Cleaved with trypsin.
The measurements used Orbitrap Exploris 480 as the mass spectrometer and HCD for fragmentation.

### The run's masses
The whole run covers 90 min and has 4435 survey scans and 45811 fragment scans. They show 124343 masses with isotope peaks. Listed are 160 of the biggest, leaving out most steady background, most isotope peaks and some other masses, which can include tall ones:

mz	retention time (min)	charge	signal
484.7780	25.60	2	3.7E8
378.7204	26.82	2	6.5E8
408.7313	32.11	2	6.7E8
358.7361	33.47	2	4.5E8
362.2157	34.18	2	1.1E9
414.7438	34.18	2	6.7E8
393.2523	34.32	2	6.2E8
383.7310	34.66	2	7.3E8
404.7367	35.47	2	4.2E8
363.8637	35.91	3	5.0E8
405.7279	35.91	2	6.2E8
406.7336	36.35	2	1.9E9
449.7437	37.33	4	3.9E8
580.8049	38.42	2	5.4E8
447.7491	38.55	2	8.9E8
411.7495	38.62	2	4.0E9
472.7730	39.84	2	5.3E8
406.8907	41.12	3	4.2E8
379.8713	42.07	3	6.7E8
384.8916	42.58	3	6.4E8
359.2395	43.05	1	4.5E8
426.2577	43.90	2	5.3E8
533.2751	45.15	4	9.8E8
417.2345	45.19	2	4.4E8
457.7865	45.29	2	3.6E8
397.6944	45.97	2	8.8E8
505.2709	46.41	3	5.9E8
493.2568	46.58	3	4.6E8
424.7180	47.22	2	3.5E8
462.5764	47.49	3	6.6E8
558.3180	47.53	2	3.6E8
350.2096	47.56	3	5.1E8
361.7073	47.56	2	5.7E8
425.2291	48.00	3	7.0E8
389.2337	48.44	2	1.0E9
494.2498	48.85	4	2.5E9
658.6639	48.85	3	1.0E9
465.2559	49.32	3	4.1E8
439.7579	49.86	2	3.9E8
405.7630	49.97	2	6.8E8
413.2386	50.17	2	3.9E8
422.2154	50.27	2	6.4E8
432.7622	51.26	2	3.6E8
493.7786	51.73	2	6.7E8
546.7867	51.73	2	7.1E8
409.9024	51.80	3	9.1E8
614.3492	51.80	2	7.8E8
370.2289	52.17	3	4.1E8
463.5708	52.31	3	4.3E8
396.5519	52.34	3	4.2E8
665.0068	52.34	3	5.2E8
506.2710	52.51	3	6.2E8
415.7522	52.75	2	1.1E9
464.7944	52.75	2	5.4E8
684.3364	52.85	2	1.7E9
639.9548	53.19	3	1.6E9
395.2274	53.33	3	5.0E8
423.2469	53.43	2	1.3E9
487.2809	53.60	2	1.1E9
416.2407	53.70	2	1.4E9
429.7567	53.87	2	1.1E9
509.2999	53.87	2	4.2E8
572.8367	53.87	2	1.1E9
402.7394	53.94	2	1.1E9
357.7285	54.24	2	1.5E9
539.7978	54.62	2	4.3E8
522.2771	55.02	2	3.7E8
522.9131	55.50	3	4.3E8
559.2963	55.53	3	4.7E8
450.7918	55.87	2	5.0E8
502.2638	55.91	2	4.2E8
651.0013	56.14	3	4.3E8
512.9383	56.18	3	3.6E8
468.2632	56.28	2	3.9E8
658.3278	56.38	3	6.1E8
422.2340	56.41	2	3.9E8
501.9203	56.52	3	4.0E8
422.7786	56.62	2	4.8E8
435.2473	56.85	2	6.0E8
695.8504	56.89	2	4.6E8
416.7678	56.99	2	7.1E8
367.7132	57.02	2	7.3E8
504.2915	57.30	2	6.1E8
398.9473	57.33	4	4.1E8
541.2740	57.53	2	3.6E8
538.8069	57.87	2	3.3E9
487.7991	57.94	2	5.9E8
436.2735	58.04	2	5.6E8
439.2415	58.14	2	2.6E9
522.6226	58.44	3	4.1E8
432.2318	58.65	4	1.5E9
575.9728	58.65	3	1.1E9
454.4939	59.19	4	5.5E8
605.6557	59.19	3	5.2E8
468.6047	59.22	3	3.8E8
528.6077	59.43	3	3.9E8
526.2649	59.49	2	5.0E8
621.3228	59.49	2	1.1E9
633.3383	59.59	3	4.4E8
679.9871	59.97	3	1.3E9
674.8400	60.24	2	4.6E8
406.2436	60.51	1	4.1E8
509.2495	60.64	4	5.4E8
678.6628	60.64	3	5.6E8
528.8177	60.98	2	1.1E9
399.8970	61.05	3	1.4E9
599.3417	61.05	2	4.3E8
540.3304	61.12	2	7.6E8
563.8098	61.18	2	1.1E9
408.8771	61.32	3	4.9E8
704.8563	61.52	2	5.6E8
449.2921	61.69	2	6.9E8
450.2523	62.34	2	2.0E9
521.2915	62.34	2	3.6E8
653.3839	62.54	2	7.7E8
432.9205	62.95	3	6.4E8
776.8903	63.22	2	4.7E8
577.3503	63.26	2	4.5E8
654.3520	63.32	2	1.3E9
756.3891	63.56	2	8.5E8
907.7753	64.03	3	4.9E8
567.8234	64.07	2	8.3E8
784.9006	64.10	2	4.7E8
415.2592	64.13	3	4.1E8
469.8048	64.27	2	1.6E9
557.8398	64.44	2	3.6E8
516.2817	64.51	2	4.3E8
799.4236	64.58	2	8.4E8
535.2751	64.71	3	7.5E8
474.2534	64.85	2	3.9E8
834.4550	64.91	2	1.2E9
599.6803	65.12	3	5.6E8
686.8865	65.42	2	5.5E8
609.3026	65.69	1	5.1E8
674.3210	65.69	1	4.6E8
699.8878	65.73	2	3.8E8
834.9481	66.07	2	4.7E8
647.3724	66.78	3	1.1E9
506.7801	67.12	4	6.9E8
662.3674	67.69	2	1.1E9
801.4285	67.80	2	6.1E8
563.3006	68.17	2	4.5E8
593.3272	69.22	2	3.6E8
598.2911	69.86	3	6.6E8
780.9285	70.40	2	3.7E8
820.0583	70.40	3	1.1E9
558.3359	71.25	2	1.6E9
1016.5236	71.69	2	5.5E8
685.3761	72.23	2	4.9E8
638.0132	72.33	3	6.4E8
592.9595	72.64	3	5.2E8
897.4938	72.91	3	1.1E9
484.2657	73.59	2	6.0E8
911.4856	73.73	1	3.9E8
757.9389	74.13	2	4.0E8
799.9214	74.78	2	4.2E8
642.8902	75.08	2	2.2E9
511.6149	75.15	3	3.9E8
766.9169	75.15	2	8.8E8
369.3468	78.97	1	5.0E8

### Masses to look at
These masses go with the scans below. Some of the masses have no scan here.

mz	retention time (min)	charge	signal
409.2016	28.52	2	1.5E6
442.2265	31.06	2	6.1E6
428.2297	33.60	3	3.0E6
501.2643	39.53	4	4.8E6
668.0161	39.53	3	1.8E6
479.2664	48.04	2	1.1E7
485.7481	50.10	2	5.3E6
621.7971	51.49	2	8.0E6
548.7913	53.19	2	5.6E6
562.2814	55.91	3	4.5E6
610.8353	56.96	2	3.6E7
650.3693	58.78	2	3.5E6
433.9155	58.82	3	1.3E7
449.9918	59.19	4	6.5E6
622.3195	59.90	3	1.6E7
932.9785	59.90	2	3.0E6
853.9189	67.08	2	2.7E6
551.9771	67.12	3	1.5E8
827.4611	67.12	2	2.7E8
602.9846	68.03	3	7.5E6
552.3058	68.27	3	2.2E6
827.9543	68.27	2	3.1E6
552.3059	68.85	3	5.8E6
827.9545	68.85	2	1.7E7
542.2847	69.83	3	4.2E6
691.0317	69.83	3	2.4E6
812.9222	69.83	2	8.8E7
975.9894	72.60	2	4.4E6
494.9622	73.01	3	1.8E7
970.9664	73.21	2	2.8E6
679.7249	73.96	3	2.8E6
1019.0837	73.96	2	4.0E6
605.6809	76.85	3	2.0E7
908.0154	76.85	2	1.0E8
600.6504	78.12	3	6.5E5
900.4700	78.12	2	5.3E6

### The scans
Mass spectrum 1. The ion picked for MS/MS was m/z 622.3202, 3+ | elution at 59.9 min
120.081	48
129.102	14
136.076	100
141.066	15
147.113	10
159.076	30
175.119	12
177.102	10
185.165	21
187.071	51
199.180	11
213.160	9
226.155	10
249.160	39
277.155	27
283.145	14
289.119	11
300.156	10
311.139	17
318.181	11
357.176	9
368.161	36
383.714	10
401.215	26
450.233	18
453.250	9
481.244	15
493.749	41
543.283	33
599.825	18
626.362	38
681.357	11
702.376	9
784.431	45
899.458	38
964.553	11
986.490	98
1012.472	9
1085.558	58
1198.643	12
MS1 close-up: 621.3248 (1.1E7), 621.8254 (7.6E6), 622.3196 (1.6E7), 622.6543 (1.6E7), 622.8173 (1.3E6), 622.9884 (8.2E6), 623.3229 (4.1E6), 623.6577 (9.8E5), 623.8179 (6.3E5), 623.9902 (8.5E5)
Ion assignments: y1 (175.119); y3 (401.215); y5 (626.362); y7 (784.431); y8 (899.458); y8++ (450.233); y9 (986.490); y9++ (493.749); y10 (1085.558); y10++ (543.283); y11 (1198.643); y11++ (599.825); y12++ (681.357); b2 (187.071); b3 (300.156); b4 (357.176); y7-H2O++ (383.714); a2 (159.076); internal-IV-CO (185.165); internal-IV (213.160); internal-PK (226.155); internal-YI-CO (249.160); internal-YI (277.155); internal-FY-CO (283.145); internal-FY (311.139); internal-LGF (318.181); internal-GFY (368.161); internal-LGFY (481.244); immonium F (120.081); immonium Y (136.076)
Peptide: GELGFYIVSN[+0.9840]GTPKPER
Estimated probability: 99%

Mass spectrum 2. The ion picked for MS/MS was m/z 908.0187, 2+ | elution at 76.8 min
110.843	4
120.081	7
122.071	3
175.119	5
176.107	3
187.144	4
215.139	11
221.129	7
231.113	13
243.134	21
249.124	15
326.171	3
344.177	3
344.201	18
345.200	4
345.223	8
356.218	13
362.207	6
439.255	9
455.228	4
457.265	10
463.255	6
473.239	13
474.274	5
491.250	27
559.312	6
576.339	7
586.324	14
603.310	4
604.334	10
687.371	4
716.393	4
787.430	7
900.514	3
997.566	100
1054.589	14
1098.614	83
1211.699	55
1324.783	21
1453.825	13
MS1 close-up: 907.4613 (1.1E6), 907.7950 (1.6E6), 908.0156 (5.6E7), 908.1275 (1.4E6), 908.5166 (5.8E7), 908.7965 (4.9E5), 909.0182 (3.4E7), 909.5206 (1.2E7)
Ion assignments: y1 (175.119); y3 (345.223); y5 (603.310); y6 (716.393); y7 (787.430); y8 (900.514); y9 (997.566); y10 (1098.614); y11 (1211.699); y12 (1324.783); y13 (1453.825); b2 (249.124); b3 (362.207); b4 (491.250); b5 (604.334); b2-H2O (231.113); b3-H2O (344.201); b4-H2O (473.239); b5-H2O (586.324); a2 (221.129); a4 (463.255); a5 (576.339); internal-TI-CO (187.144); internal-TI (215.139); internal-IE (243.134); internal-IEL (356.218); internal-TIEL (457.265); immonium F (120.081)
Peptide: FTIELITPIAIEEGLR
Estimated probability: 99%

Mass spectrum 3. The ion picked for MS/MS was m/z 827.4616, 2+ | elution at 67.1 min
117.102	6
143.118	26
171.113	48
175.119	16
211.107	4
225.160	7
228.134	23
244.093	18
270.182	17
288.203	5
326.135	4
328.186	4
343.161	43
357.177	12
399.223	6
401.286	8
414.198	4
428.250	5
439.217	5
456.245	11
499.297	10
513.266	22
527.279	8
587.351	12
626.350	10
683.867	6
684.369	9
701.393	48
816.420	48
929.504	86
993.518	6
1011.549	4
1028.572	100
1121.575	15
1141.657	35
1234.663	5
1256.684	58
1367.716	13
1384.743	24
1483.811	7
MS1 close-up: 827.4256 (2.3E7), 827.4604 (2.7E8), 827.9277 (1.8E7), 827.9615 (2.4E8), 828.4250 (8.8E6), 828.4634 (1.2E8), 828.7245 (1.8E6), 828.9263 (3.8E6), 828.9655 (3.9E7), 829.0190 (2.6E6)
Ion assignments: y1 (175.119); y2 (288.203); y3 (401.286); y5 (587.351); y6 (701.393); y7 (816.420); y8 (929.504); y9 (1028.572); y10 (1141.657); y11 (1256.684); y12 (1384.743); y13 (1483.811); b2 (171.113); b3 (270.182); b5 (513.266); b6 (626.350); y6-NH3 (684.369); y9-NH3 (1011.549); y12-NH3 (1367.716); y12-H2O++ (683.867); a2 (143.118); internal-VQ (228.134); internal-QD (244.093); internal-DIV (328.186); internal-VQD (343.161); internal-QDI (357.177); internal-NGEL (414.198); internal-VQDI (456.245)
Peptide: AVVQDIVLDNGELLR
Estimated probability: 99%
Likely also present: GSQFIGASYMIPNIR [z=2] - y4 (499.297); y8 (993.518); y10 (1121.575); y11 (1234.663)

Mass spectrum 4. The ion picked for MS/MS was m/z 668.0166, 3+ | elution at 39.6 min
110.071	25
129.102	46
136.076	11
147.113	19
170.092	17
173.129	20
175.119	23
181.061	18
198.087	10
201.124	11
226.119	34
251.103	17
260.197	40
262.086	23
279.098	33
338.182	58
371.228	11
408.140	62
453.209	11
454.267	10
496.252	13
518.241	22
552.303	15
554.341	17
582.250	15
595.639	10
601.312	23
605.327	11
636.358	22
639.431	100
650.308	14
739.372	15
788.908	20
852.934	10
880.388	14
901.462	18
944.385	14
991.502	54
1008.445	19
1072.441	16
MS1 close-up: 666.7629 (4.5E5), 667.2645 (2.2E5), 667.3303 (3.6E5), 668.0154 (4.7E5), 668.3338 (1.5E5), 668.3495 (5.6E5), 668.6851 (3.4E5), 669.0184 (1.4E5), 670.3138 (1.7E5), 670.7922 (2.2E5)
Ion assignments: y1 (175.119); y5 (636.358); y8 (991.502); y8++ (496.252); y12++ (739.372); y13++ (788.908); y14++ (852.934); y15++ (901.462); y15+++ (601.312); b2 (201.124); a2 (173.129); immonium H (110.071)
Peptide: VTPQVTEQKPEEPQHVR
Estimated probability: 90%

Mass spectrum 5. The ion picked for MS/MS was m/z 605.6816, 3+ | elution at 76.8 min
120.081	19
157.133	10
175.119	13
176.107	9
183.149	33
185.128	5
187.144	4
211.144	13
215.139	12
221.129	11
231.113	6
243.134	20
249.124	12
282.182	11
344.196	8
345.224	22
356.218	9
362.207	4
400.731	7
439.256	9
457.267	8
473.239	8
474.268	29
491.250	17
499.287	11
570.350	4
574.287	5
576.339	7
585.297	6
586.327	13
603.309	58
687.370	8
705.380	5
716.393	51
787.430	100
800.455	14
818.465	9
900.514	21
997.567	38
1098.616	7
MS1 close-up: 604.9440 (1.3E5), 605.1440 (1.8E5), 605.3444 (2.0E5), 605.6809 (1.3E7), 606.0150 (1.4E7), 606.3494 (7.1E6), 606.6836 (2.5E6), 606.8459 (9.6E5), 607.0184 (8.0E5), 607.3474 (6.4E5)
Same neutral mass as scan 2, in a different charge state and at about the same time. Shared peaks include that scan's y1, y3, y5, y6, y7, y8, y9 and y10.
Ion assignments: y1 (175.119); y3 (345.224); y4 (474.268); y5 (603.309); y6 (716.393); y7 (787.430); y8 (900.514); y9 (997.567); y9++ (499.287); y10 (1098.616); b2 (249.124); b3 (362.207); b4 (491.250); b7 (818.465); y5-H2O (585.297); b2-H2O (231.113); b3-H2O (344.196); b4-H2O (473.239); b5-H2O (586.327); b7-H2O (800.455); a2 (221.129); internal-IA-CO (157.133); internal-PI-CO (183.149); internal-IA (185.128); internal-TI-CO (187.144); internal-PI (211.144); internal-TI (215.139); internal-IE (243.134); internal-PIA (282.182); internal-IEL (356.218); internal-TIEL (457.267); immonium F (120.081)
Peptide: FTIELITPIAIEEGLR
Estimated probability: 99%

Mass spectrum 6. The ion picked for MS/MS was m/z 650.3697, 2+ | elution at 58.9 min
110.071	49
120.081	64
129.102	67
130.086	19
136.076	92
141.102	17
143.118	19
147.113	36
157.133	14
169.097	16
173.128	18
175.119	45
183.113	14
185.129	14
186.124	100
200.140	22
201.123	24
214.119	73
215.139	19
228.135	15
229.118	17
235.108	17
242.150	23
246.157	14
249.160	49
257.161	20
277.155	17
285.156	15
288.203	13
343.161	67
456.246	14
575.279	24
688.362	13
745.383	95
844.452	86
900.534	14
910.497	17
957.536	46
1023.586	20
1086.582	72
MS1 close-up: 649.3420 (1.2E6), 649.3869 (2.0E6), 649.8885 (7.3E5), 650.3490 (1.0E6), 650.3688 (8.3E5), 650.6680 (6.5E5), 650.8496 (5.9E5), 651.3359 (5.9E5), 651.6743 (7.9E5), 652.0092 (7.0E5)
Ion assignments: y1 (147.113); y8 (910.497); y9 (1023.586); b2 (277.155); y1-H2O (129.102); y1-NH3 (130.086); a2 (249.160); immonium H (110.071); immonium Y (136.076)
Peptide: YILDEVVIAHK
Estimated probability: 90%

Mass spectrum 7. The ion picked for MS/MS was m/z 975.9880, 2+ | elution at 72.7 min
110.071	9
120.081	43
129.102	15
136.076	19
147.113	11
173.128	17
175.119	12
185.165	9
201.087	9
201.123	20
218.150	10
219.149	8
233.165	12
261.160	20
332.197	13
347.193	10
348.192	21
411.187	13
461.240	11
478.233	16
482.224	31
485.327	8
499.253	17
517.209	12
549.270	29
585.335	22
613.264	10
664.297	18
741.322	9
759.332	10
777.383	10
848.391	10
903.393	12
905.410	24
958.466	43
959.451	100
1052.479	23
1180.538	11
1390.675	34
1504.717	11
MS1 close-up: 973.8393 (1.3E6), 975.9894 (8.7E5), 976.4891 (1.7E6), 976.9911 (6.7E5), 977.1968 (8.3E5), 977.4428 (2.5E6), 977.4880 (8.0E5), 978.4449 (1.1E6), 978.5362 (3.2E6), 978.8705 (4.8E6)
Ion assignments: y1 (175.119); y7 (848.391); y8 (905.410); y9 (1052.479); y10 (1180.538); y12 (1390.675); y13 (1504.717); b2 (201.123); b3 (348.192); a2 (173.128); immonium F (120.081)
Peptide: SIFVNPLQFGPNEDFAR
Estimated probability: 99%

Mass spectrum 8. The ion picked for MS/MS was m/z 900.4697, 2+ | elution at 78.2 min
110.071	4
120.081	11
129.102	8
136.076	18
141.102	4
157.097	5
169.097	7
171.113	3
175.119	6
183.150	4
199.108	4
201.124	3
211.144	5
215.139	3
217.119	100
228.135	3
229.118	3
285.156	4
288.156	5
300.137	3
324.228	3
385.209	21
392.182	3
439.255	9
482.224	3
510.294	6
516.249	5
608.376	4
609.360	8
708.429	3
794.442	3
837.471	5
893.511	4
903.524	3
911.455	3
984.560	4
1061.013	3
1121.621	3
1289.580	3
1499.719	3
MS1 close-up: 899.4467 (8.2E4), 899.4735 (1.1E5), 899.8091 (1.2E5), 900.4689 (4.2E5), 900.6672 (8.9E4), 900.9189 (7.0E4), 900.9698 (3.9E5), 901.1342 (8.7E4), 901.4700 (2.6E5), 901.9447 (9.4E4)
Ion assignments: y2 (217.119); y3 (288.156); y4 (385.209); y5 (516.249); b2 (157.097); b3 (285.156); b6 (608.376); b8 (794.442); b9 (893.511); b11 (1121.621); y2-H2O (199.108); a2 (129.102); internal-PA-CO (141.102); internal-PA (169.097); internal-AV (171.113); internal-PL-CO (183.150); internal-LD-CO (201.124); internal-PL (211.144); internal-VQ (228.135); internal-LD (229.118); internal-MPA (300.137); internal-PLL (324.228); internal-VEY (392.182); internal-PLLD (439.255); internal-PLLDA (510.294); internal-PLLDAV (609.360); immonium Y (136.076)
Peptide: GVQPLLDAVVEYMPAPT
Estimated probability: 99%

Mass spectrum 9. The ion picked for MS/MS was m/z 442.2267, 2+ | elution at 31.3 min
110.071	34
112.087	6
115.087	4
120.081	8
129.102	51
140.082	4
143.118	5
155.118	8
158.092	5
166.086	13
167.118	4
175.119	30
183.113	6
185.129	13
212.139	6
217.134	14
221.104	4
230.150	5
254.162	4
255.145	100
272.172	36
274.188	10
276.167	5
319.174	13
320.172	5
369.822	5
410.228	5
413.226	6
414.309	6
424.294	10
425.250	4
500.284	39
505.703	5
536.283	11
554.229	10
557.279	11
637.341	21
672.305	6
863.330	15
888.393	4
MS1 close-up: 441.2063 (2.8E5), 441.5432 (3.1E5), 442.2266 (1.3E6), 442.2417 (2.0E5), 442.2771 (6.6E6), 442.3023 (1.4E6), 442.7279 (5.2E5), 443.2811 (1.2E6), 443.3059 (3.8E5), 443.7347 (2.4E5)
Ion assignments: y1 (175.119); y2 (274.188); y4 (500.284); y5 (637.341); y5++ (319.174); y1-NH3 (158.092); b2-CH4SO (183.113); b3-CH4SO (320.172); parent-CH4SO++ (410.228); immonium H (110.071); immonium R-NH3 (112.087)
Peptide: VM[+15.9949]HPEVR
Estimated probability: 99%

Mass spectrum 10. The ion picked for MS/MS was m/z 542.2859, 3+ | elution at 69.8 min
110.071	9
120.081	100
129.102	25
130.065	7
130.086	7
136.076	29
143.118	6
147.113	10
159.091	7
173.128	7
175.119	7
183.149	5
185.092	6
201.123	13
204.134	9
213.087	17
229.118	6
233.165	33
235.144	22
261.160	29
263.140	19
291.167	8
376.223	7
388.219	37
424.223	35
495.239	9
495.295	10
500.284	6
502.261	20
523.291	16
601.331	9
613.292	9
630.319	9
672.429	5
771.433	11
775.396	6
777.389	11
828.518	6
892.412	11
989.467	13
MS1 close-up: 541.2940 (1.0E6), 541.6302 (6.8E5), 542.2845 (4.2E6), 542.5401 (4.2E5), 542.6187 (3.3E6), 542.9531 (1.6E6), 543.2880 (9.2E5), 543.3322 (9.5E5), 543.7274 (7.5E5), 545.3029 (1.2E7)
Ion assignments: y1 (147.113); y2 (204.134); y3 (291.167); y4 (388.219); y5 (502.261); y6 (630.319); y7 (777.389); y8 (892.412); y9 (989.467); y9++ (495.239); b2 (261.160); b3 (424.223); b4 (523.291); y1-H2O (129.102); y1-NH3 (130.086); y6-NH3 (613.292); a2 (233.165); a4 (495.295); internal-PS (185.092); internal-PD (213.087); internal-YV-CO (235.144); internal-YV (263.140); internal-IYV (376.223); immonium F (120.081); immonium Y (136.076)
Peptide: FIYVIPDFQNPSGK
Estimated probability: 99%

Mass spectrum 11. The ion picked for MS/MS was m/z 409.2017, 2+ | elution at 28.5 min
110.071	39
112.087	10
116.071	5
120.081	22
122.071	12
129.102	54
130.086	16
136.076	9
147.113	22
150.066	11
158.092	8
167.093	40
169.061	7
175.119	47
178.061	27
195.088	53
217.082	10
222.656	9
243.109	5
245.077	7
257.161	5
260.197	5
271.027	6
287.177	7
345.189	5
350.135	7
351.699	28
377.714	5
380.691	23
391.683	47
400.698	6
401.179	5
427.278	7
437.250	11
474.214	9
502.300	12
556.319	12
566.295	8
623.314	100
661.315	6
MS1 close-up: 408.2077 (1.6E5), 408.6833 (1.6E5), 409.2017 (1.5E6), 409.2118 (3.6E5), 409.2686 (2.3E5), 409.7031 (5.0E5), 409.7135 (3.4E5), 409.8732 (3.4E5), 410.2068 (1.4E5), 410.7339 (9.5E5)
Ion assignments: y1 (175.119); y3 (437.250); y4 (566.295); y5 (623.314); y6++ (380.691); b2 (195.088); y1-NH3 (158.092); y2-NH3 (257.161); a2 (167.093); internal-GEY (350.135); immonium H (110.071); immonium R-NH3 (112.087); immonium Y (136.076)
Peptide: GHGEYVR
Estimated probability: 98%

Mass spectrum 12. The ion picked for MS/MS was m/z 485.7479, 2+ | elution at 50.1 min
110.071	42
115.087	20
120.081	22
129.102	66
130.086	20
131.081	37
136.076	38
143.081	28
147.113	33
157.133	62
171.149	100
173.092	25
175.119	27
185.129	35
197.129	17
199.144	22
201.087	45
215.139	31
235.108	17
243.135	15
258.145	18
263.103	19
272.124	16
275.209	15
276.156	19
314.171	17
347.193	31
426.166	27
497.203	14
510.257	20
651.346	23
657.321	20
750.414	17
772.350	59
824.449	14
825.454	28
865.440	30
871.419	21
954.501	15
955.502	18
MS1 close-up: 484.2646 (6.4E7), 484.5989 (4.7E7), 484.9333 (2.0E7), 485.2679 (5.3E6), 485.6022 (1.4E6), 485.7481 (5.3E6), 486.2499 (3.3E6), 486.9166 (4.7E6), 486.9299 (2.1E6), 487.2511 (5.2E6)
Ion assignments: y1 (147.113); y2 (276.156); y3 (347.193); y4 (510.257); y5 (657.321); y6 (772.350); y7 (871.419); b2 (199.144); b3 (314.171); y1-H2O (129.102); y1-NH3 (130.086); y2-H2O (258.145); a2 (171.149); internal-DFY (426.166); internal-DFYA (497.203); immonium F (120.081); immonium Y (136.076)
Peptide: VVDFYAEK
Estimated probability: 99%

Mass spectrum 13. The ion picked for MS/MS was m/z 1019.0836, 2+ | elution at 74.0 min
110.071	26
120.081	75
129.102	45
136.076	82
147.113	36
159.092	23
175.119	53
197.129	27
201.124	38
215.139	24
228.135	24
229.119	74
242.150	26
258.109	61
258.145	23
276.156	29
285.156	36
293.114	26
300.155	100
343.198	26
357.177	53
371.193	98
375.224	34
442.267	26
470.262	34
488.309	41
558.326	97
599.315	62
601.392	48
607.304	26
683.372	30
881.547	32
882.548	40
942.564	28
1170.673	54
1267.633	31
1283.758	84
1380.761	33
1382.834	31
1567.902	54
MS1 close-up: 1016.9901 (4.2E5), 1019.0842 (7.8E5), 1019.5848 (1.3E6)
Ion assignments: y1 (147.113); y2 (276.156); y3 (375.224); y4 (488.309); y5 (601.392); y8 (942.564); y10 (1170.673); y11 (1283.758); y12 (1382.834); y14 (1567.902); b2 (229.119); b3 (300.155); b4 (371.193); b5 (470.262); y1-H2O (129.102); y2-H2O (258.145); a2 (201.124); a4 (343.198); a5 (442.267); internal-QV (228.135); internal-AAV (242.150); internal-DAA (258.109); internal-VGQ (285.156); internal-DAAV (357.177)
Peptide: LDAAVGQVLDLNQVLLVEK
Estimated probability: 99%

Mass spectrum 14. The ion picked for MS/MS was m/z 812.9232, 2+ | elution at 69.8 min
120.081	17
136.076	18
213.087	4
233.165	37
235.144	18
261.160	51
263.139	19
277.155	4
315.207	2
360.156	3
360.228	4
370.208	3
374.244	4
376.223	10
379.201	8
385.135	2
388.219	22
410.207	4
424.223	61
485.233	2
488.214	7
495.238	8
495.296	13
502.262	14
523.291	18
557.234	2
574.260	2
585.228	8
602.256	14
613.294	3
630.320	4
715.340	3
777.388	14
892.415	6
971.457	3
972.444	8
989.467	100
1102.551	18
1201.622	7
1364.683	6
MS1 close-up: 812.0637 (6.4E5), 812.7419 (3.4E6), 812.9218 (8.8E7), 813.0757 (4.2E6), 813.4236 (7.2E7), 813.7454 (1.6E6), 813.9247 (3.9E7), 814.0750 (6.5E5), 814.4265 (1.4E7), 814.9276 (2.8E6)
Same neutral mass as scan 10, in a different charge state and at about the same time. The peaks in common include scan 10's b4, y4, y5, y6, y7, y8, y9 and y9++.
Ion assignments: y4 (388.219); y5 (502.262); y6 (630.320); y7 (777.388); y8 (892.415); y9 (989.467); y9++ (495.238); y10 (1102.551); y11 (1201.622); y12 (1364.683); b2 (261.160); b3 (424.223); b4 (523.291); y4-H2O (370.208); y5-NH3 (485.233); y6-NH3 (613.294); y9-H2O (971.457); y9-NH3 (972.444); a2 (233.165); a4 (495.296); internal-PD (213.087); internal-YV-CO (235.144); internal-YV (263.139); internal-IY (277.155); internal-PDF (360.156); internal-IYV (376.223); internal-PDFQ (488.214); internal-PDFQN (602.256); immonium F (120.081); immonium Y (136.076)
Peptide: FIYVIPDFQNPSGK
Estimated probability: 99%

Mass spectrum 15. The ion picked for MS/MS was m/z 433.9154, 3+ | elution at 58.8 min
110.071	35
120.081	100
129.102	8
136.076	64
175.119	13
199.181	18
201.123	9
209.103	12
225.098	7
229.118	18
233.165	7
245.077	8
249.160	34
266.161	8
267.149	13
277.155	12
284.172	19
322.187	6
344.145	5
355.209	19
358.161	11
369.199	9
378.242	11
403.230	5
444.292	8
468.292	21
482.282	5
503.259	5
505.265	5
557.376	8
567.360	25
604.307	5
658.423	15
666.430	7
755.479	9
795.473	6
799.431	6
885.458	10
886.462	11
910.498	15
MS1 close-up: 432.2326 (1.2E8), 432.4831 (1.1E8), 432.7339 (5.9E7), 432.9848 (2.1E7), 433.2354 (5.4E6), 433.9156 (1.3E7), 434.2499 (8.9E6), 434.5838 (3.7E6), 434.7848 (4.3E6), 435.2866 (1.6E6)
Ion assignments: y2 (284.172); y3 (355.209); y4 (468.292); y5 (567.360); y6 (666.430); y7 (795.473); y8 (910.498); b2 (277.155); b4 (505.265); y1-H2O (129.102); y2-H2O (266.161); a2 (249.160); internal-LD-CO (201.123); internal-AH (209.103); internal-LD (229.118); internal-DE (245.077); internal-IAH (322.187); internal-DEV (344.145); internal-LDE (358.161); immonium H (110.071); immonium Y (136.076)
Peptide: YILDEVVIAHK
Estimated probability: 99%

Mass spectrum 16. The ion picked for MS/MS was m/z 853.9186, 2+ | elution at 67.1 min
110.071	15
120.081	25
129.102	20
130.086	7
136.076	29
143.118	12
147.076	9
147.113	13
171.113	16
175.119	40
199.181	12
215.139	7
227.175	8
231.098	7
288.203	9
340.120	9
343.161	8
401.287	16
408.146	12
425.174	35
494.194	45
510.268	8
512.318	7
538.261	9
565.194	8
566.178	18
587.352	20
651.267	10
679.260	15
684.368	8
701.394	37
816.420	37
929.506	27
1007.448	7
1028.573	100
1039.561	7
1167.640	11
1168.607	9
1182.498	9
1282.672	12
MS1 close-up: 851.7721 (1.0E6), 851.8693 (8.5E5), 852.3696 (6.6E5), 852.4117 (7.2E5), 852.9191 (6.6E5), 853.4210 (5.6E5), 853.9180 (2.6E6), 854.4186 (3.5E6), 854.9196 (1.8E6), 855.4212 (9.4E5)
Relative to scan 3, this peptide measures about 52.91 Da heavier. The peaks in common include that scan's y1, y2, y3, y5, y6, y7, y8 and y9. Shifted by that mass: scan 3's b5 to 566.178, b6 to 679.260.
Ion assignments: y1 (175.119); y2 (288.203); y3 (401.287); y5 (587.352); y6 (701.394); y7 (816.420); y8 (929.506); y9 (1028.573); b2 (171.113); b5 (566.178); b6 (679.260); y4-H2O (512.318); y6-NH3 (684.368); a2 (143.118); a6 (651.267); internal-LL-CO (199.181); internal-LL (227.175); internal-LDN (343.161)
Peptide: AVVQDIVLDNGELLR with an iron(III) ion in place of three protons (+52.911 Da); the site is not settled
Estimated probability: 90%

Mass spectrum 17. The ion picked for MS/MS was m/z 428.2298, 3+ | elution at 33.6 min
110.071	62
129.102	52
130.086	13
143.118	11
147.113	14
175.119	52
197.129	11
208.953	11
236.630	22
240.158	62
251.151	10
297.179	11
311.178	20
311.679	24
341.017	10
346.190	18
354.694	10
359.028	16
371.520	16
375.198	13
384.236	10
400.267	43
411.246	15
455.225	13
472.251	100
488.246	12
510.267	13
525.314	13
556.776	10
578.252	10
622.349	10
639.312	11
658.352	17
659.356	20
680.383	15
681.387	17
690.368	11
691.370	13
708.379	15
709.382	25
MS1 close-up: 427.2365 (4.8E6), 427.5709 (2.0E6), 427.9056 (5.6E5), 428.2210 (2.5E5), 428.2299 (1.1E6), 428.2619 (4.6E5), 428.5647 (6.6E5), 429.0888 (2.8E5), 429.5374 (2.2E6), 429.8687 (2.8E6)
Ion assignments: y1 (147.113); y5 (525.314); y1-H2O (129.102); y1-NH3 (130.086); b4-H2O (510.267); b5-H2O (639.312); immonium H (110.071)
Peptide: EIREETGIHAK
Estimated probability: 60%

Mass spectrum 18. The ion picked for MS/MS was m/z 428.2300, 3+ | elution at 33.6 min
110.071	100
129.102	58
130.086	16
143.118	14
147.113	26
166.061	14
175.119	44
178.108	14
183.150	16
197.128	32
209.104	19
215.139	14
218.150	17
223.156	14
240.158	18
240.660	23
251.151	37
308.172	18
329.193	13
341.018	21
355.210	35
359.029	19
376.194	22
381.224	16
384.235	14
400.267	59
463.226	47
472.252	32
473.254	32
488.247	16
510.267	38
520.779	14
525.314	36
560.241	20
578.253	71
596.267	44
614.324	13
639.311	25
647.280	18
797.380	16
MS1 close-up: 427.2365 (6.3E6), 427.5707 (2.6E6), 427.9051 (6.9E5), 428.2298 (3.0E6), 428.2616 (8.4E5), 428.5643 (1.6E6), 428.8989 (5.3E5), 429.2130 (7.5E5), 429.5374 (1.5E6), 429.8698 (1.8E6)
Ion assignments: y1 (147.113); y2 (218.150); y3 (355.210); y3++ (178.108); y5 (525.314); y9++ (520.779); y1-H2O (129.102); y1-NH3 (130.086); b3-H2O (381.224); b4-H2O (510.267); b5-H2O (639.311); b7-H2O (797.380); a2 (215.139); internal-GIH (308.172); immonium H (110.071)
Peptide: EIREETGIHAK
Estimated probability: 99%

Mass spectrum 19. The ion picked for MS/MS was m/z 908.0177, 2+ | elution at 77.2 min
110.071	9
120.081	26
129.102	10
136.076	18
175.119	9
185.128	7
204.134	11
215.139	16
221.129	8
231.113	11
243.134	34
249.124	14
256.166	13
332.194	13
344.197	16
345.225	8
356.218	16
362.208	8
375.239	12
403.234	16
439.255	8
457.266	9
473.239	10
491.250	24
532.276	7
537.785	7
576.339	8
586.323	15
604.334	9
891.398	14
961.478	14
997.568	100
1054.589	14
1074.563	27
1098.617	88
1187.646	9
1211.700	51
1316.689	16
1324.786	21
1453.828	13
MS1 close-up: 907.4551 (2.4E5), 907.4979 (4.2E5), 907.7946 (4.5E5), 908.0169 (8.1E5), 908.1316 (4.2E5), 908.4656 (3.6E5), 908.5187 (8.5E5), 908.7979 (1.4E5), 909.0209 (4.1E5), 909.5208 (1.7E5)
Same precursor as scan 2 and at about the same time. The peaks in common include that scan's b5, y1, y3, y9, y10, y11, y12 and y13.
Ion assignments: y1 (175.119); y3 (345.225); y9 (997.568); y10 (1098.617); y11 (1211.700); y12 (1324.786); y13 (1453.828); b2 (249.124); b3 (362.208); b4 (491.250); b5 (604.334); b2-H2O (231.113); b3-H2O (344.197); b4-H2O (473.239); b5-H2O (586.323); a2 (221.129); a5 (576.339); internal-IA (185.128); internal-TI (215.139); internal-IE (243.134); internal-IEL (356.218); internal-TIEL (457.266); immonium F (120.081)
Peptide: FTIELITPIAIEEGLR
Estimated probability: 99%
Likely also present: TFYHPTTLLIEIADTLSDEEVQGK [z=3] - y2 (204.134); y3 (332.194); b8 (961.478); b9 (1074.563); b10 (1187.646); b11 (1316.689)

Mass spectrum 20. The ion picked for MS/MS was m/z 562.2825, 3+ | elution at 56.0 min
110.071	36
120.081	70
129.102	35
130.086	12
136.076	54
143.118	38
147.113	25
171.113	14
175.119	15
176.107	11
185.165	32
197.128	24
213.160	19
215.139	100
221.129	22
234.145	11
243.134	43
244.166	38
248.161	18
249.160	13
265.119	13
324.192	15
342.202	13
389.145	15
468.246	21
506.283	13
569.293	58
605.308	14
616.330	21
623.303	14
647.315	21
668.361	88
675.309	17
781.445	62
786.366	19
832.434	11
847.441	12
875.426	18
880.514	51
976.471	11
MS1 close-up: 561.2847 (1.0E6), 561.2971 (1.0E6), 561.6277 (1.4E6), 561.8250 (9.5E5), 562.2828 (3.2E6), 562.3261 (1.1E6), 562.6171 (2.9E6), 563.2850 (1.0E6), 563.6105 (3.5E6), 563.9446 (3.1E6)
Ion assignments: y9++ (506.283); immonium H (110.071)
Peptide: EAAC[+57.0215]ELSTEHGVIRL
Estimated probability: 60%

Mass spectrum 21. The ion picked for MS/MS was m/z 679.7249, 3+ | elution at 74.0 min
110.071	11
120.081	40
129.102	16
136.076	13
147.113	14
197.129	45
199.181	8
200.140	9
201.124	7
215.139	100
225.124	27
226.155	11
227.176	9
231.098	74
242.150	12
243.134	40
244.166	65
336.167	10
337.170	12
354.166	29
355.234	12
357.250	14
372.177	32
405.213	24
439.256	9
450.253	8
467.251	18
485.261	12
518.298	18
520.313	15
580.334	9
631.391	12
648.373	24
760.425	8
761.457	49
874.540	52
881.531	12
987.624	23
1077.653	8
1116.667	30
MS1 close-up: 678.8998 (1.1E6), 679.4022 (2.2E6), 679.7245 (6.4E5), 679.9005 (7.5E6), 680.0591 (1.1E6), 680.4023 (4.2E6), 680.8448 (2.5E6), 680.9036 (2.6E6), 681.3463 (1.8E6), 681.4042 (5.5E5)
Ion assignments: y1 (147.113); y1-H2O (129.102); a2 (201.124)
Peptide: LDAAVGQVLDLNQVLLVEK
Estimated probability: 55%

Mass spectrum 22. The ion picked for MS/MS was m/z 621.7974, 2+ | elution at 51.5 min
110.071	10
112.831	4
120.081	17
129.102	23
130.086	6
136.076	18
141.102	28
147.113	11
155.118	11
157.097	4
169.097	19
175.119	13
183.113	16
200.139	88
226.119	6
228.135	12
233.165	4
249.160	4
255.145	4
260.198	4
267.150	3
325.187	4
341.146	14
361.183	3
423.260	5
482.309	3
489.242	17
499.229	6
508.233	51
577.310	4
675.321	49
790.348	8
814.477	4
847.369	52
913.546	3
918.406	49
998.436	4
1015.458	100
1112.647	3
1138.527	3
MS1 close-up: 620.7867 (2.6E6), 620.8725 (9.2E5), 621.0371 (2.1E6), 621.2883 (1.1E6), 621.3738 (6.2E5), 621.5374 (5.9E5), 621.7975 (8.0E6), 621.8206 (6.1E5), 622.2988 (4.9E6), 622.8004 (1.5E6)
Ion assignments: y1 (175.119); y3 (361.183); y5 (489.242); y6 (675.321); y7 (790.348); y8 (847.369); y9 (918.406); y10 (1015.458); y10++ (508.233); b2 (228.135); b3 (325.187); y10-NH3 (998.436); y10-H2O++ (499.229); a2 (200.139); internal-PA-CO (141.102); internal-PA (169.097); internal-PAG (226.119); internal-PAGD (341.146)
Peptide: NLPAGDWGAGER
Estimated probability: 99%

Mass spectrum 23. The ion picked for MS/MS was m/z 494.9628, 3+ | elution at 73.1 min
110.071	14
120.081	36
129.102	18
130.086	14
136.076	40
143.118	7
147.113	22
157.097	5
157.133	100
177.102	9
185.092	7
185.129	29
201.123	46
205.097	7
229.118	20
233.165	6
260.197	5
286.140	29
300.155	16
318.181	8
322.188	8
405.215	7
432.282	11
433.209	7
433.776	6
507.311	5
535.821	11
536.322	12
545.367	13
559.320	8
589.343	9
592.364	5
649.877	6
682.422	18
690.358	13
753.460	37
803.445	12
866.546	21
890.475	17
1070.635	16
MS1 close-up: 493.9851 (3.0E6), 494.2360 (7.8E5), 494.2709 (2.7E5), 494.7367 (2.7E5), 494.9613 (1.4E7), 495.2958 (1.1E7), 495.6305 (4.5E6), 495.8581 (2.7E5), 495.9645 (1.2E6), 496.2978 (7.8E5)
Ion assignments: y1 (147.113); y2 (260.197); y4 (432.282); y5 (545.367); y6 (682.422); y7 (753.460); y8 (866.546); y8++ (433.776); y9++ (507.311); y10 (1070.635); y10++ (535.821); y11++ (592.364); y12++ (649.877); b2 (185.129); b3 (300.155); y1-H2O (129.102); y1-NH3 (130.086); a2 (157.133); internal-GF-CO (177.102); internal-LD-CO (201.123); internal-GF (205.097); internal-LD (229.118); internal-DLG (286.140); internal-LGF (318.181); internal-IAH (322.188); internal-DLGF (433.209); immonium H (110.071); immonium F (120.081); y10++ isotope (536.322)
Peptide: ALDLGFIAHLATIK
Estimated probability: 99%

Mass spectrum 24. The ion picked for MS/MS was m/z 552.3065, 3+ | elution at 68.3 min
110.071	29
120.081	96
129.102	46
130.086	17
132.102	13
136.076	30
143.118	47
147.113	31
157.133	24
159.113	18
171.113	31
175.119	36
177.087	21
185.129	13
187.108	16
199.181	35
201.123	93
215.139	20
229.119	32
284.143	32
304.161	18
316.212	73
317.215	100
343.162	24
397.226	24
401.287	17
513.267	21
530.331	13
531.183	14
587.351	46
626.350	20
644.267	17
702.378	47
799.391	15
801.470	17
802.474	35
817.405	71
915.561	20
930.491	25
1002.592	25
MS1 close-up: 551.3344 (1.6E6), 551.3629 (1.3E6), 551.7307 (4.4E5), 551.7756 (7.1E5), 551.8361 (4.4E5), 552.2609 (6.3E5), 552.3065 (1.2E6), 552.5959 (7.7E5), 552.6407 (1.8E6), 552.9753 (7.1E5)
Against scan 3, this peptide measures about 0.99 Da heavier. The peaks in common include scan 3's b2, b5, b6, y1, y3 and y5. Moved by the same mass: that scan's y6 to 702.378, y7 to 817.405, y8 to 930.491.
Ion assignments: y1 (175.119); y3 (401.287); y4 (530.331); y5 (587.351); y6 (702.378); y7 (817.405); y8 (930.491); b2 (171.113); b5 (513.267); b6 (626.350); y7-H2O (799.391); a2 (143.118); internal-VQD (343.162)
Peptide: AVVQDIVLDN[+0.9840]GELLR
Estimated probability: 99%

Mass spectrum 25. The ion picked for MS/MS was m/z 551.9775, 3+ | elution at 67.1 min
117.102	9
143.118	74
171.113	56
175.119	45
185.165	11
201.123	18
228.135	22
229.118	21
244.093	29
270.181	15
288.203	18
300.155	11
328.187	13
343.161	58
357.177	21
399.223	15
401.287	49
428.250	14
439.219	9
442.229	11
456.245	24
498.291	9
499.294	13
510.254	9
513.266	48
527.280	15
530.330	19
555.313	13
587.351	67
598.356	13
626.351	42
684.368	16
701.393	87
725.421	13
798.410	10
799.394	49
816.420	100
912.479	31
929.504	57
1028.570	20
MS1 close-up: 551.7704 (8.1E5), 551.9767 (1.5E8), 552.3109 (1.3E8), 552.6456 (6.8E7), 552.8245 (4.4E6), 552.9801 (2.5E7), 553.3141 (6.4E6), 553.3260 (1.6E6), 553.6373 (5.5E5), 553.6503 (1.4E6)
Same neutral mass as scan 3, in a different charge state and at about the same time. Shared peaks include scan 3's y1, y2, y3, y5, y6, y7, y8 and y9.
Ion assignments: y1 (175.119); y2 (288.203); y3 (401.287); y4 (530.330); y5 (587.351); y6 (701.393); y7 (816.420); y8 (929.504); y9 (1028.570); b2 (171.113); b3 (270.181); b5 (513.266); b6 (626.351); b7 (725.421); y6-NH3 (684.368); y7-H2O (798.410); y7-NH3 (799.394); y8-NH3 (912.479); a2 (143.118); a6 (598.356); internal-DI-CO (201.123); internal-VQ (228.135); internal-DI (229.118); internal-QD (244.093); internal-GEL (300.155); internal-DIV (328.187); internal-VQD (343.161); internal-QDI (357.177); internal-VVQD (442.229); internal-VQDI (456.245)
Peptide: AVVQDIVLDNGELLR
Estimated probability: 99%

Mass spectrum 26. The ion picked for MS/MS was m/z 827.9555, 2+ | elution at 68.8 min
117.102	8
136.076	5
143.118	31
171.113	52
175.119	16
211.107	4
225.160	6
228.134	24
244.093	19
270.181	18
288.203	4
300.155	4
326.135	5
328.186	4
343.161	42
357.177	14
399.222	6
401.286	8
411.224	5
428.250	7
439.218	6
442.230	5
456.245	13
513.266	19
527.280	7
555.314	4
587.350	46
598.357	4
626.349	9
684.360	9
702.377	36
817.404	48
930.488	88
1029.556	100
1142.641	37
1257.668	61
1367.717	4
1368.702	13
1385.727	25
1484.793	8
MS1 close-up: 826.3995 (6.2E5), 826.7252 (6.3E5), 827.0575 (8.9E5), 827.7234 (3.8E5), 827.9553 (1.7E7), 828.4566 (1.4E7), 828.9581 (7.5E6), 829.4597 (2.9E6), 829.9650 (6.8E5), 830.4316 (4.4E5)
The same neutral mass as scan 24, in a different charge state. Recurring here: scan 24's b5, b6, y1, y3, y5, y6, y7 and y8.
Ion assignments: y1 (175.119); y2 (288.203); y3 (401.286); y5 (587.350); y6 (702.377); y7 (817.404); y8 (930.488); y9 (1029.556); y10 (1142.641); y11 (1257.668); y12 (1385.727); y13 (1484.793); b2 (171.113); b3 (270.181); b5 (513.266); b6 (626.349); y6-H2O (684.360); y12-NH3 (1368.702); a2 (143.118); a6 (598.357); internal-VQ (228.134); internal-QD (244.093); internal-GEL (300.155); internal-DIV (328.186); internal-VQD (343.161); internal-QDI (357.177); internal-VVQD (442.230); internal-VQDI (456.245)
Peptide: AVVQDIVLDN[+0.9840]GELLR
Estimated probability: 99%

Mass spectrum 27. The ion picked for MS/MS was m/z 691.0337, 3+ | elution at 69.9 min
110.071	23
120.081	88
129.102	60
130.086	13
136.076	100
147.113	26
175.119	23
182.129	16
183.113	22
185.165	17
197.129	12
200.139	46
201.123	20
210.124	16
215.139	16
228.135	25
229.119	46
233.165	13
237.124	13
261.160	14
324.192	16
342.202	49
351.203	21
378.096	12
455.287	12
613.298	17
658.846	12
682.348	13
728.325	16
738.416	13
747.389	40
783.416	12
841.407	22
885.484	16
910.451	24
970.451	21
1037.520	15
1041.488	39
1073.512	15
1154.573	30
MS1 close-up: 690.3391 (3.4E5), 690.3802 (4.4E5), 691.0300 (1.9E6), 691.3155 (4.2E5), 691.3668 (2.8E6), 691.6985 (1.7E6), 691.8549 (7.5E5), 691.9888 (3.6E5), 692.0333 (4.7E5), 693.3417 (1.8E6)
Ion assignments: y1 (147.113); y7 (747.389); y8 (910.451); y9 (1073.512); b7 (738.416); b8 (885.484); y1-H2O (129.102); y1-NH3 (130.086); immonium F (120.081); immonium Y (136.076)
Peptide: GLKPNDLFLYYGDDSLLK
Estimated probability: 90%
Likely also present: QVIAELDFDFGK [z=2] - b2 (228.135); y3 (351.203); y5 (613.298); y6 (728.325); y7 (841.407); y8 (970.451); y9 (1041.488); y10 (1154.573)

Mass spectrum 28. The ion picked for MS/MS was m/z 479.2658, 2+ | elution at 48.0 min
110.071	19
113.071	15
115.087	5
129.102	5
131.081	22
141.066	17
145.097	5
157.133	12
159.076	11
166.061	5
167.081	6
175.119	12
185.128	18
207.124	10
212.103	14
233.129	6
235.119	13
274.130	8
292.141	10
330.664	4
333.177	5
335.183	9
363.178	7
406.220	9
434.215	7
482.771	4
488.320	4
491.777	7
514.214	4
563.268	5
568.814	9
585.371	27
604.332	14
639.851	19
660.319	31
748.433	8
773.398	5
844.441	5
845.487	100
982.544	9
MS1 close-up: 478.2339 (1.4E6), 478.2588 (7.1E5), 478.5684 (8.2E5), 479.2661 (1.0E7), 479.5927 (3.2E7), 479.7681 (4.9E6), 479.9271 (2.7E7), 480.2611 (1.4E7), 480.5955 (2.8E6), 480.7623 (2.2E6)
Ion assignments: y3 (333.177); y5 (563.268); y6 (660.319); y6++ (330.664); y7 (773.398); y8 (844.441); b2 (185.128); y1-H2O (129.102); a2 (157.133)
Peptide: IAIPTEGEK
Estimated probability: 99%

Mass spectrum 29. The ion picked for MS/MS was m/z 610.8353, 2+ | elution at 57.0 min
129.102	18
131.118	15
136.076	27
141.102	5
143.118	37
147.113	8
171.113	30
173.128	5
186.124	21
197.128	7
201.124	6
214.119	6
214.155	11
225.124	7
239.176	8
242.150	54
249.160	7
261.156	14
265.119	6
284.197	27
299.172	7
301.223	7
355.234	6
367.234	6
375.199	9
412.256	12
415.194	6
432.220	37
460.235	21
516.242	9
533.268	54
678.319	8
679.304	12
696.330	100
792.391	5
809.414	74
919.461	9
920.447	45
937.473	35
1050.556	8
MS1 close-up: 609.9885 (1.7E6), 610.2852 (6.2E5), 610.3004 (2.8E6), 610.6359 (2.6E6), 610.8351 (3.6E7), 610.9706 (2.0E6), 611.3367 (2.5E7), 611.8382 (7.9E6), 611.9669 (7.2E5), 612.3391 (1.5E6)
Ion assignments: y1 (147.113); y2 (261.156); y3 (375.199); y4 (432.220); y5 (533.268); y6 (696.330); y7 (809.414); y8 (937.473); y9 (1050.556); b2 (171.113); b3 (284.197); b4 (412.256); y1-H2O (129.102); y4-NH3 (415.194); y5-NH3 (516.242); y6-H2O (678.319); y6-NH3 (679.304); y7-NH3 (792.391); y8-H2O (919.461); y8-NH3 (920.447); y8-H2O++ (460.235); a2 (143.118); internal-IQ-CO (214.155); internal-IQ (242.150); internal-YT (265.119); internal-LIQ (355.234); immonium Y (136.076)
Peptide: GLIQIYTGNNK
Estimated probability: 99%

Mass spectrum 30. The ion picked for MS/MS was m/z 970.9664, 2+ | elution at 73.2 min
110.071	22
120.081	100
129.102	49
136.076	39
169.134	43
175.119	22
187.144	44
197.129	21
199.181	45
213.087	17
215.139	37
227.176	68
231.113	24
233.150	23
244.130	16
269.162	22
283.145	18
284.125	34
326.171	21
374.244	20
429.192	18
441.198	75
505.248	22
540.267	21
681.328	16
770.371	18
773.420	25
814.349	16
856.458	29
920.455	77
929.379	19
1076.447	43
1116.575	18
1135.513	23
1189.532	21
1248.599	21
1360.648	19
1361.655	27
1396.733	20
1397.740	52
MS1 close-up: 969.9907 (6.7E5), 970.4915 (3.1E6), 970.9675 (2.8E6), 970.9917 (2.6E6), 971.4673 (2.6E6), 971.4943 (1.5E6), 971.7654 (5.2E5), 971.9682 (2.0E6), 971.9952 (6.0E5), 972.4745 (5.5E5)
Ion assignments: y2 (269.162); y3 (429.192); y7 (814.349); y8 (929.379); y9 (1076.447); y10 (1189.532); b2 (227.176); b3 (374.244); a2 (199.181); immonium H (110.071); immonium F (120.081); immonium Y (136.076)
Peptide: ILFYNTLFDENAAC[+57.0215]HL
Estimated probability: 99%

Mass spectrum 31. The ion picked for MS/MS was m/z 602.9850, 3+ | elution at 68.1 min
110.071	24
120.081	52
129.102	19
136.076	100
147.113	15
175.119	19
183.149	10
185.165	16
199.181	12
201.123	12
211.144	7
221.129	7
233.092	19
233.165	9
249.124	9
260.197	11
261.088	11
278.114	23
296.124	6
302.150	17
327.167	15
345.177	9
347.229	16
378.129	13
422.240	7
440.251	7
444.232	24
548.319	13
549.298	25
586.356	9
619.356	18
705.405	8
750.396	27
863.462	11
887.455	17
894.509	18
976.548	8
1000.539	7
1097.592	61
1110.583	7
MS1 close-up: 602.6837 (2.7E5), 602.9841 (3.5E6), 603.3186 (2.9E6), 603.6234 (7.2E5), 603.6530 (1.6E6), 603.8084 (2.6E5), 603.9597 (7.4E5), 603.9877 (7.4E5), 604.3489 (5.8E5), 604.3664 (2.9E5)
Ion assignments: y1 (175.119); y4 (548.319); y5 (619.356); y6 (750.396); y7 (887.455); y7++ (444.232); y8 (1000.539); y9 (1097.592); y9++ (549.298); b2 (278.114); b2-NH3 (261.088); internal-IP-CO (183.149); internal-IP (211.144); internal-TF-CO (221.129); internal-TF (249.124); immonium H (110.071); immonium F (120.081); immonium Y (136.076)
Peptide: YNATFIPLHMAPYLR
Estimated probability: 99%

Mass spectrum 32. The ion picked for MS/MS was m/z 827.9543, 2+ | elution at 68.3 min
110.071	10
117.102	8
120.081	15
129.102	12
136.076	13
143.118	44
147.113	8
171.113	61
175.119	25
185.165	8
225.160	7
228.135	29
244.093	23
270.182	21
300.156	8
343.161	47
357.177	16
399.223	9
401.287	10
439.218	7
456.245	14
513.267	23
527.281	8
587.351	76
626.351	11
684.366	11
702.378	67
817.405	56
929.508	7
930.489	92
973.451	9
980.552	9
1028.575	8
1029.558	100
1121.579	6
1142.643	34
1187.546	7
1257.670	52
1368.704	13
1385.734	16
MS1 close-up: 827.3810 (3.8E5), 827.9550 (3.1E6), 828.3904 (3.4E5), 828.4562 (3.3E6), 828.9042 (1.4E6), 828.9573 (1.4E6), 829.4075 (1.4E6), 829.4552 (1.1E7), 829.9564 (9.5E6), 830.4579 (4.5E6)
The same precursor as scan 26. Recurring here: scan 26's y5, y6, y7, y8, y9, y10, y11 and y12.
Ion assignments: y1 (175.119); y3 (401.287); y5 (587.351); y6 (702.378); y7 (817.405); y8 (930.489); y9 (1029.558); y10 (1142.643); y11 (1257.670); y12 (1385.734); b2 (171.113); b3 (270.182); b5 (513.267); b6 (626.351); y6-H2O (684.366); y12-NH3 (1368.704); a2 (143.118); internal-VQ (228.135); internal-QD (244.093); internal-GEL (300.156); internal-VQD (343.161); internal-QDI (357.177); internal-VQDI (456.245)
Peptide: AVVQDIVLDN[+0.9840]GELLR
Estimated probability: 99%

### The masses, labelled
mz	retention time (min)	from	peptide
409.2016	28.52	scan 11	GHGEYVR
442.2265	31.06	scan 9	VM[+15.9949]HPEVR
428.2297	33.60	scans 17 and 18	EIREETGIHAK
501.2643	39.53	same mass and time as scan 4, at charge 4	VTPQVTEQKPEEPQHVR
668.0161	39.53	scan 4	VTPQVTEQKPEEPQHVR
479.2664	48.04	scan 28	IAIPTEGEK
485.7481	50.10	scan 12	VVDFYAEK
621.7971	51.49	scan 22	NLPAGDWGAGER
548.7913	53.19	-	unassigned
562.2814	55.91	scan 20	EAAC[+57.0215]ELSTEHGVIRL (uncertain)
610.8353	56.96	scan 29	GLIQIYTGNNK
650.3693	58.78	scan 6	YILDEVVIAHK
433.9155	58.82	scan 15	YILDEVVIAHK
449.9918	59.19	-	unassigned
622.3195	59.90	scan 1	GELGFYIVSN[+0.9840]GTPKPER
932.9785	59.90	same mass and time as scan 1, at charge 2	GELGFYIVSN[+0.9840]GTPKPER
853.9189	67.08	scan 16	AVVQDIVLDNGELLR and an iron(III) ion in place of three protons (+52.911 Da), position not fixed by the fragments
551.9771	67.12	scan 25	AVVQDIVLDNGELLR
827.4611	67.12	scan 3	AVVQDIVLDNGELLR
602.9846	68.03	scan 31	YNATFIPLHMAPYLR
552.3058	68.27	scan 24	AVVQDIVLDN[+0.9840]GELLR
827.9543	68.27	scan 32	AVVQDIVLDN[+0.9840]GELLR
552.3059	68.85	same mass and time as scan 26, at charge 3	AVVQDIVLDN[+0.9840]GELLR
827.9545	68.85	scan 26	AVVQDIVLDN[+0.9840]GELLR
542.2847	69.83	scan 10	FIYVIPDFQNPSGK
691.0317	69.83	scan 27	GLKPNDLFLYYGDDSLLK
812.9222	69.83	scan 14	FIYVIPDFQNPSGK
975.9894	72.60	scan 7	SIFVNPLQFGPNEDFAR
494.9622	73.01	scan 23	ALDLGFIAHLATIK
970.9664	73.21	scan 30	ILFYNTLFDENAAC[+57.0215]HL
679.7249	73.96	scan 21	LDAAVGQVLDLNQVLLVEK (uncertain)
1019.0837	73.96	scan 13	LDAAVGQVLDLNQVLLVEK
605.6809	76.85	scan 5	FTIELITPIAIEEGLR
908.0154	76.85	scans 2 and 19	FTIELITPIAIEEGLR
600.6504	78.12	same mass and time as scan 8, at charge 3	GVQPLLDAVVEYMPAPT
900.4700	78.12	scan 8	GVQPLLDAVVEYMPAPT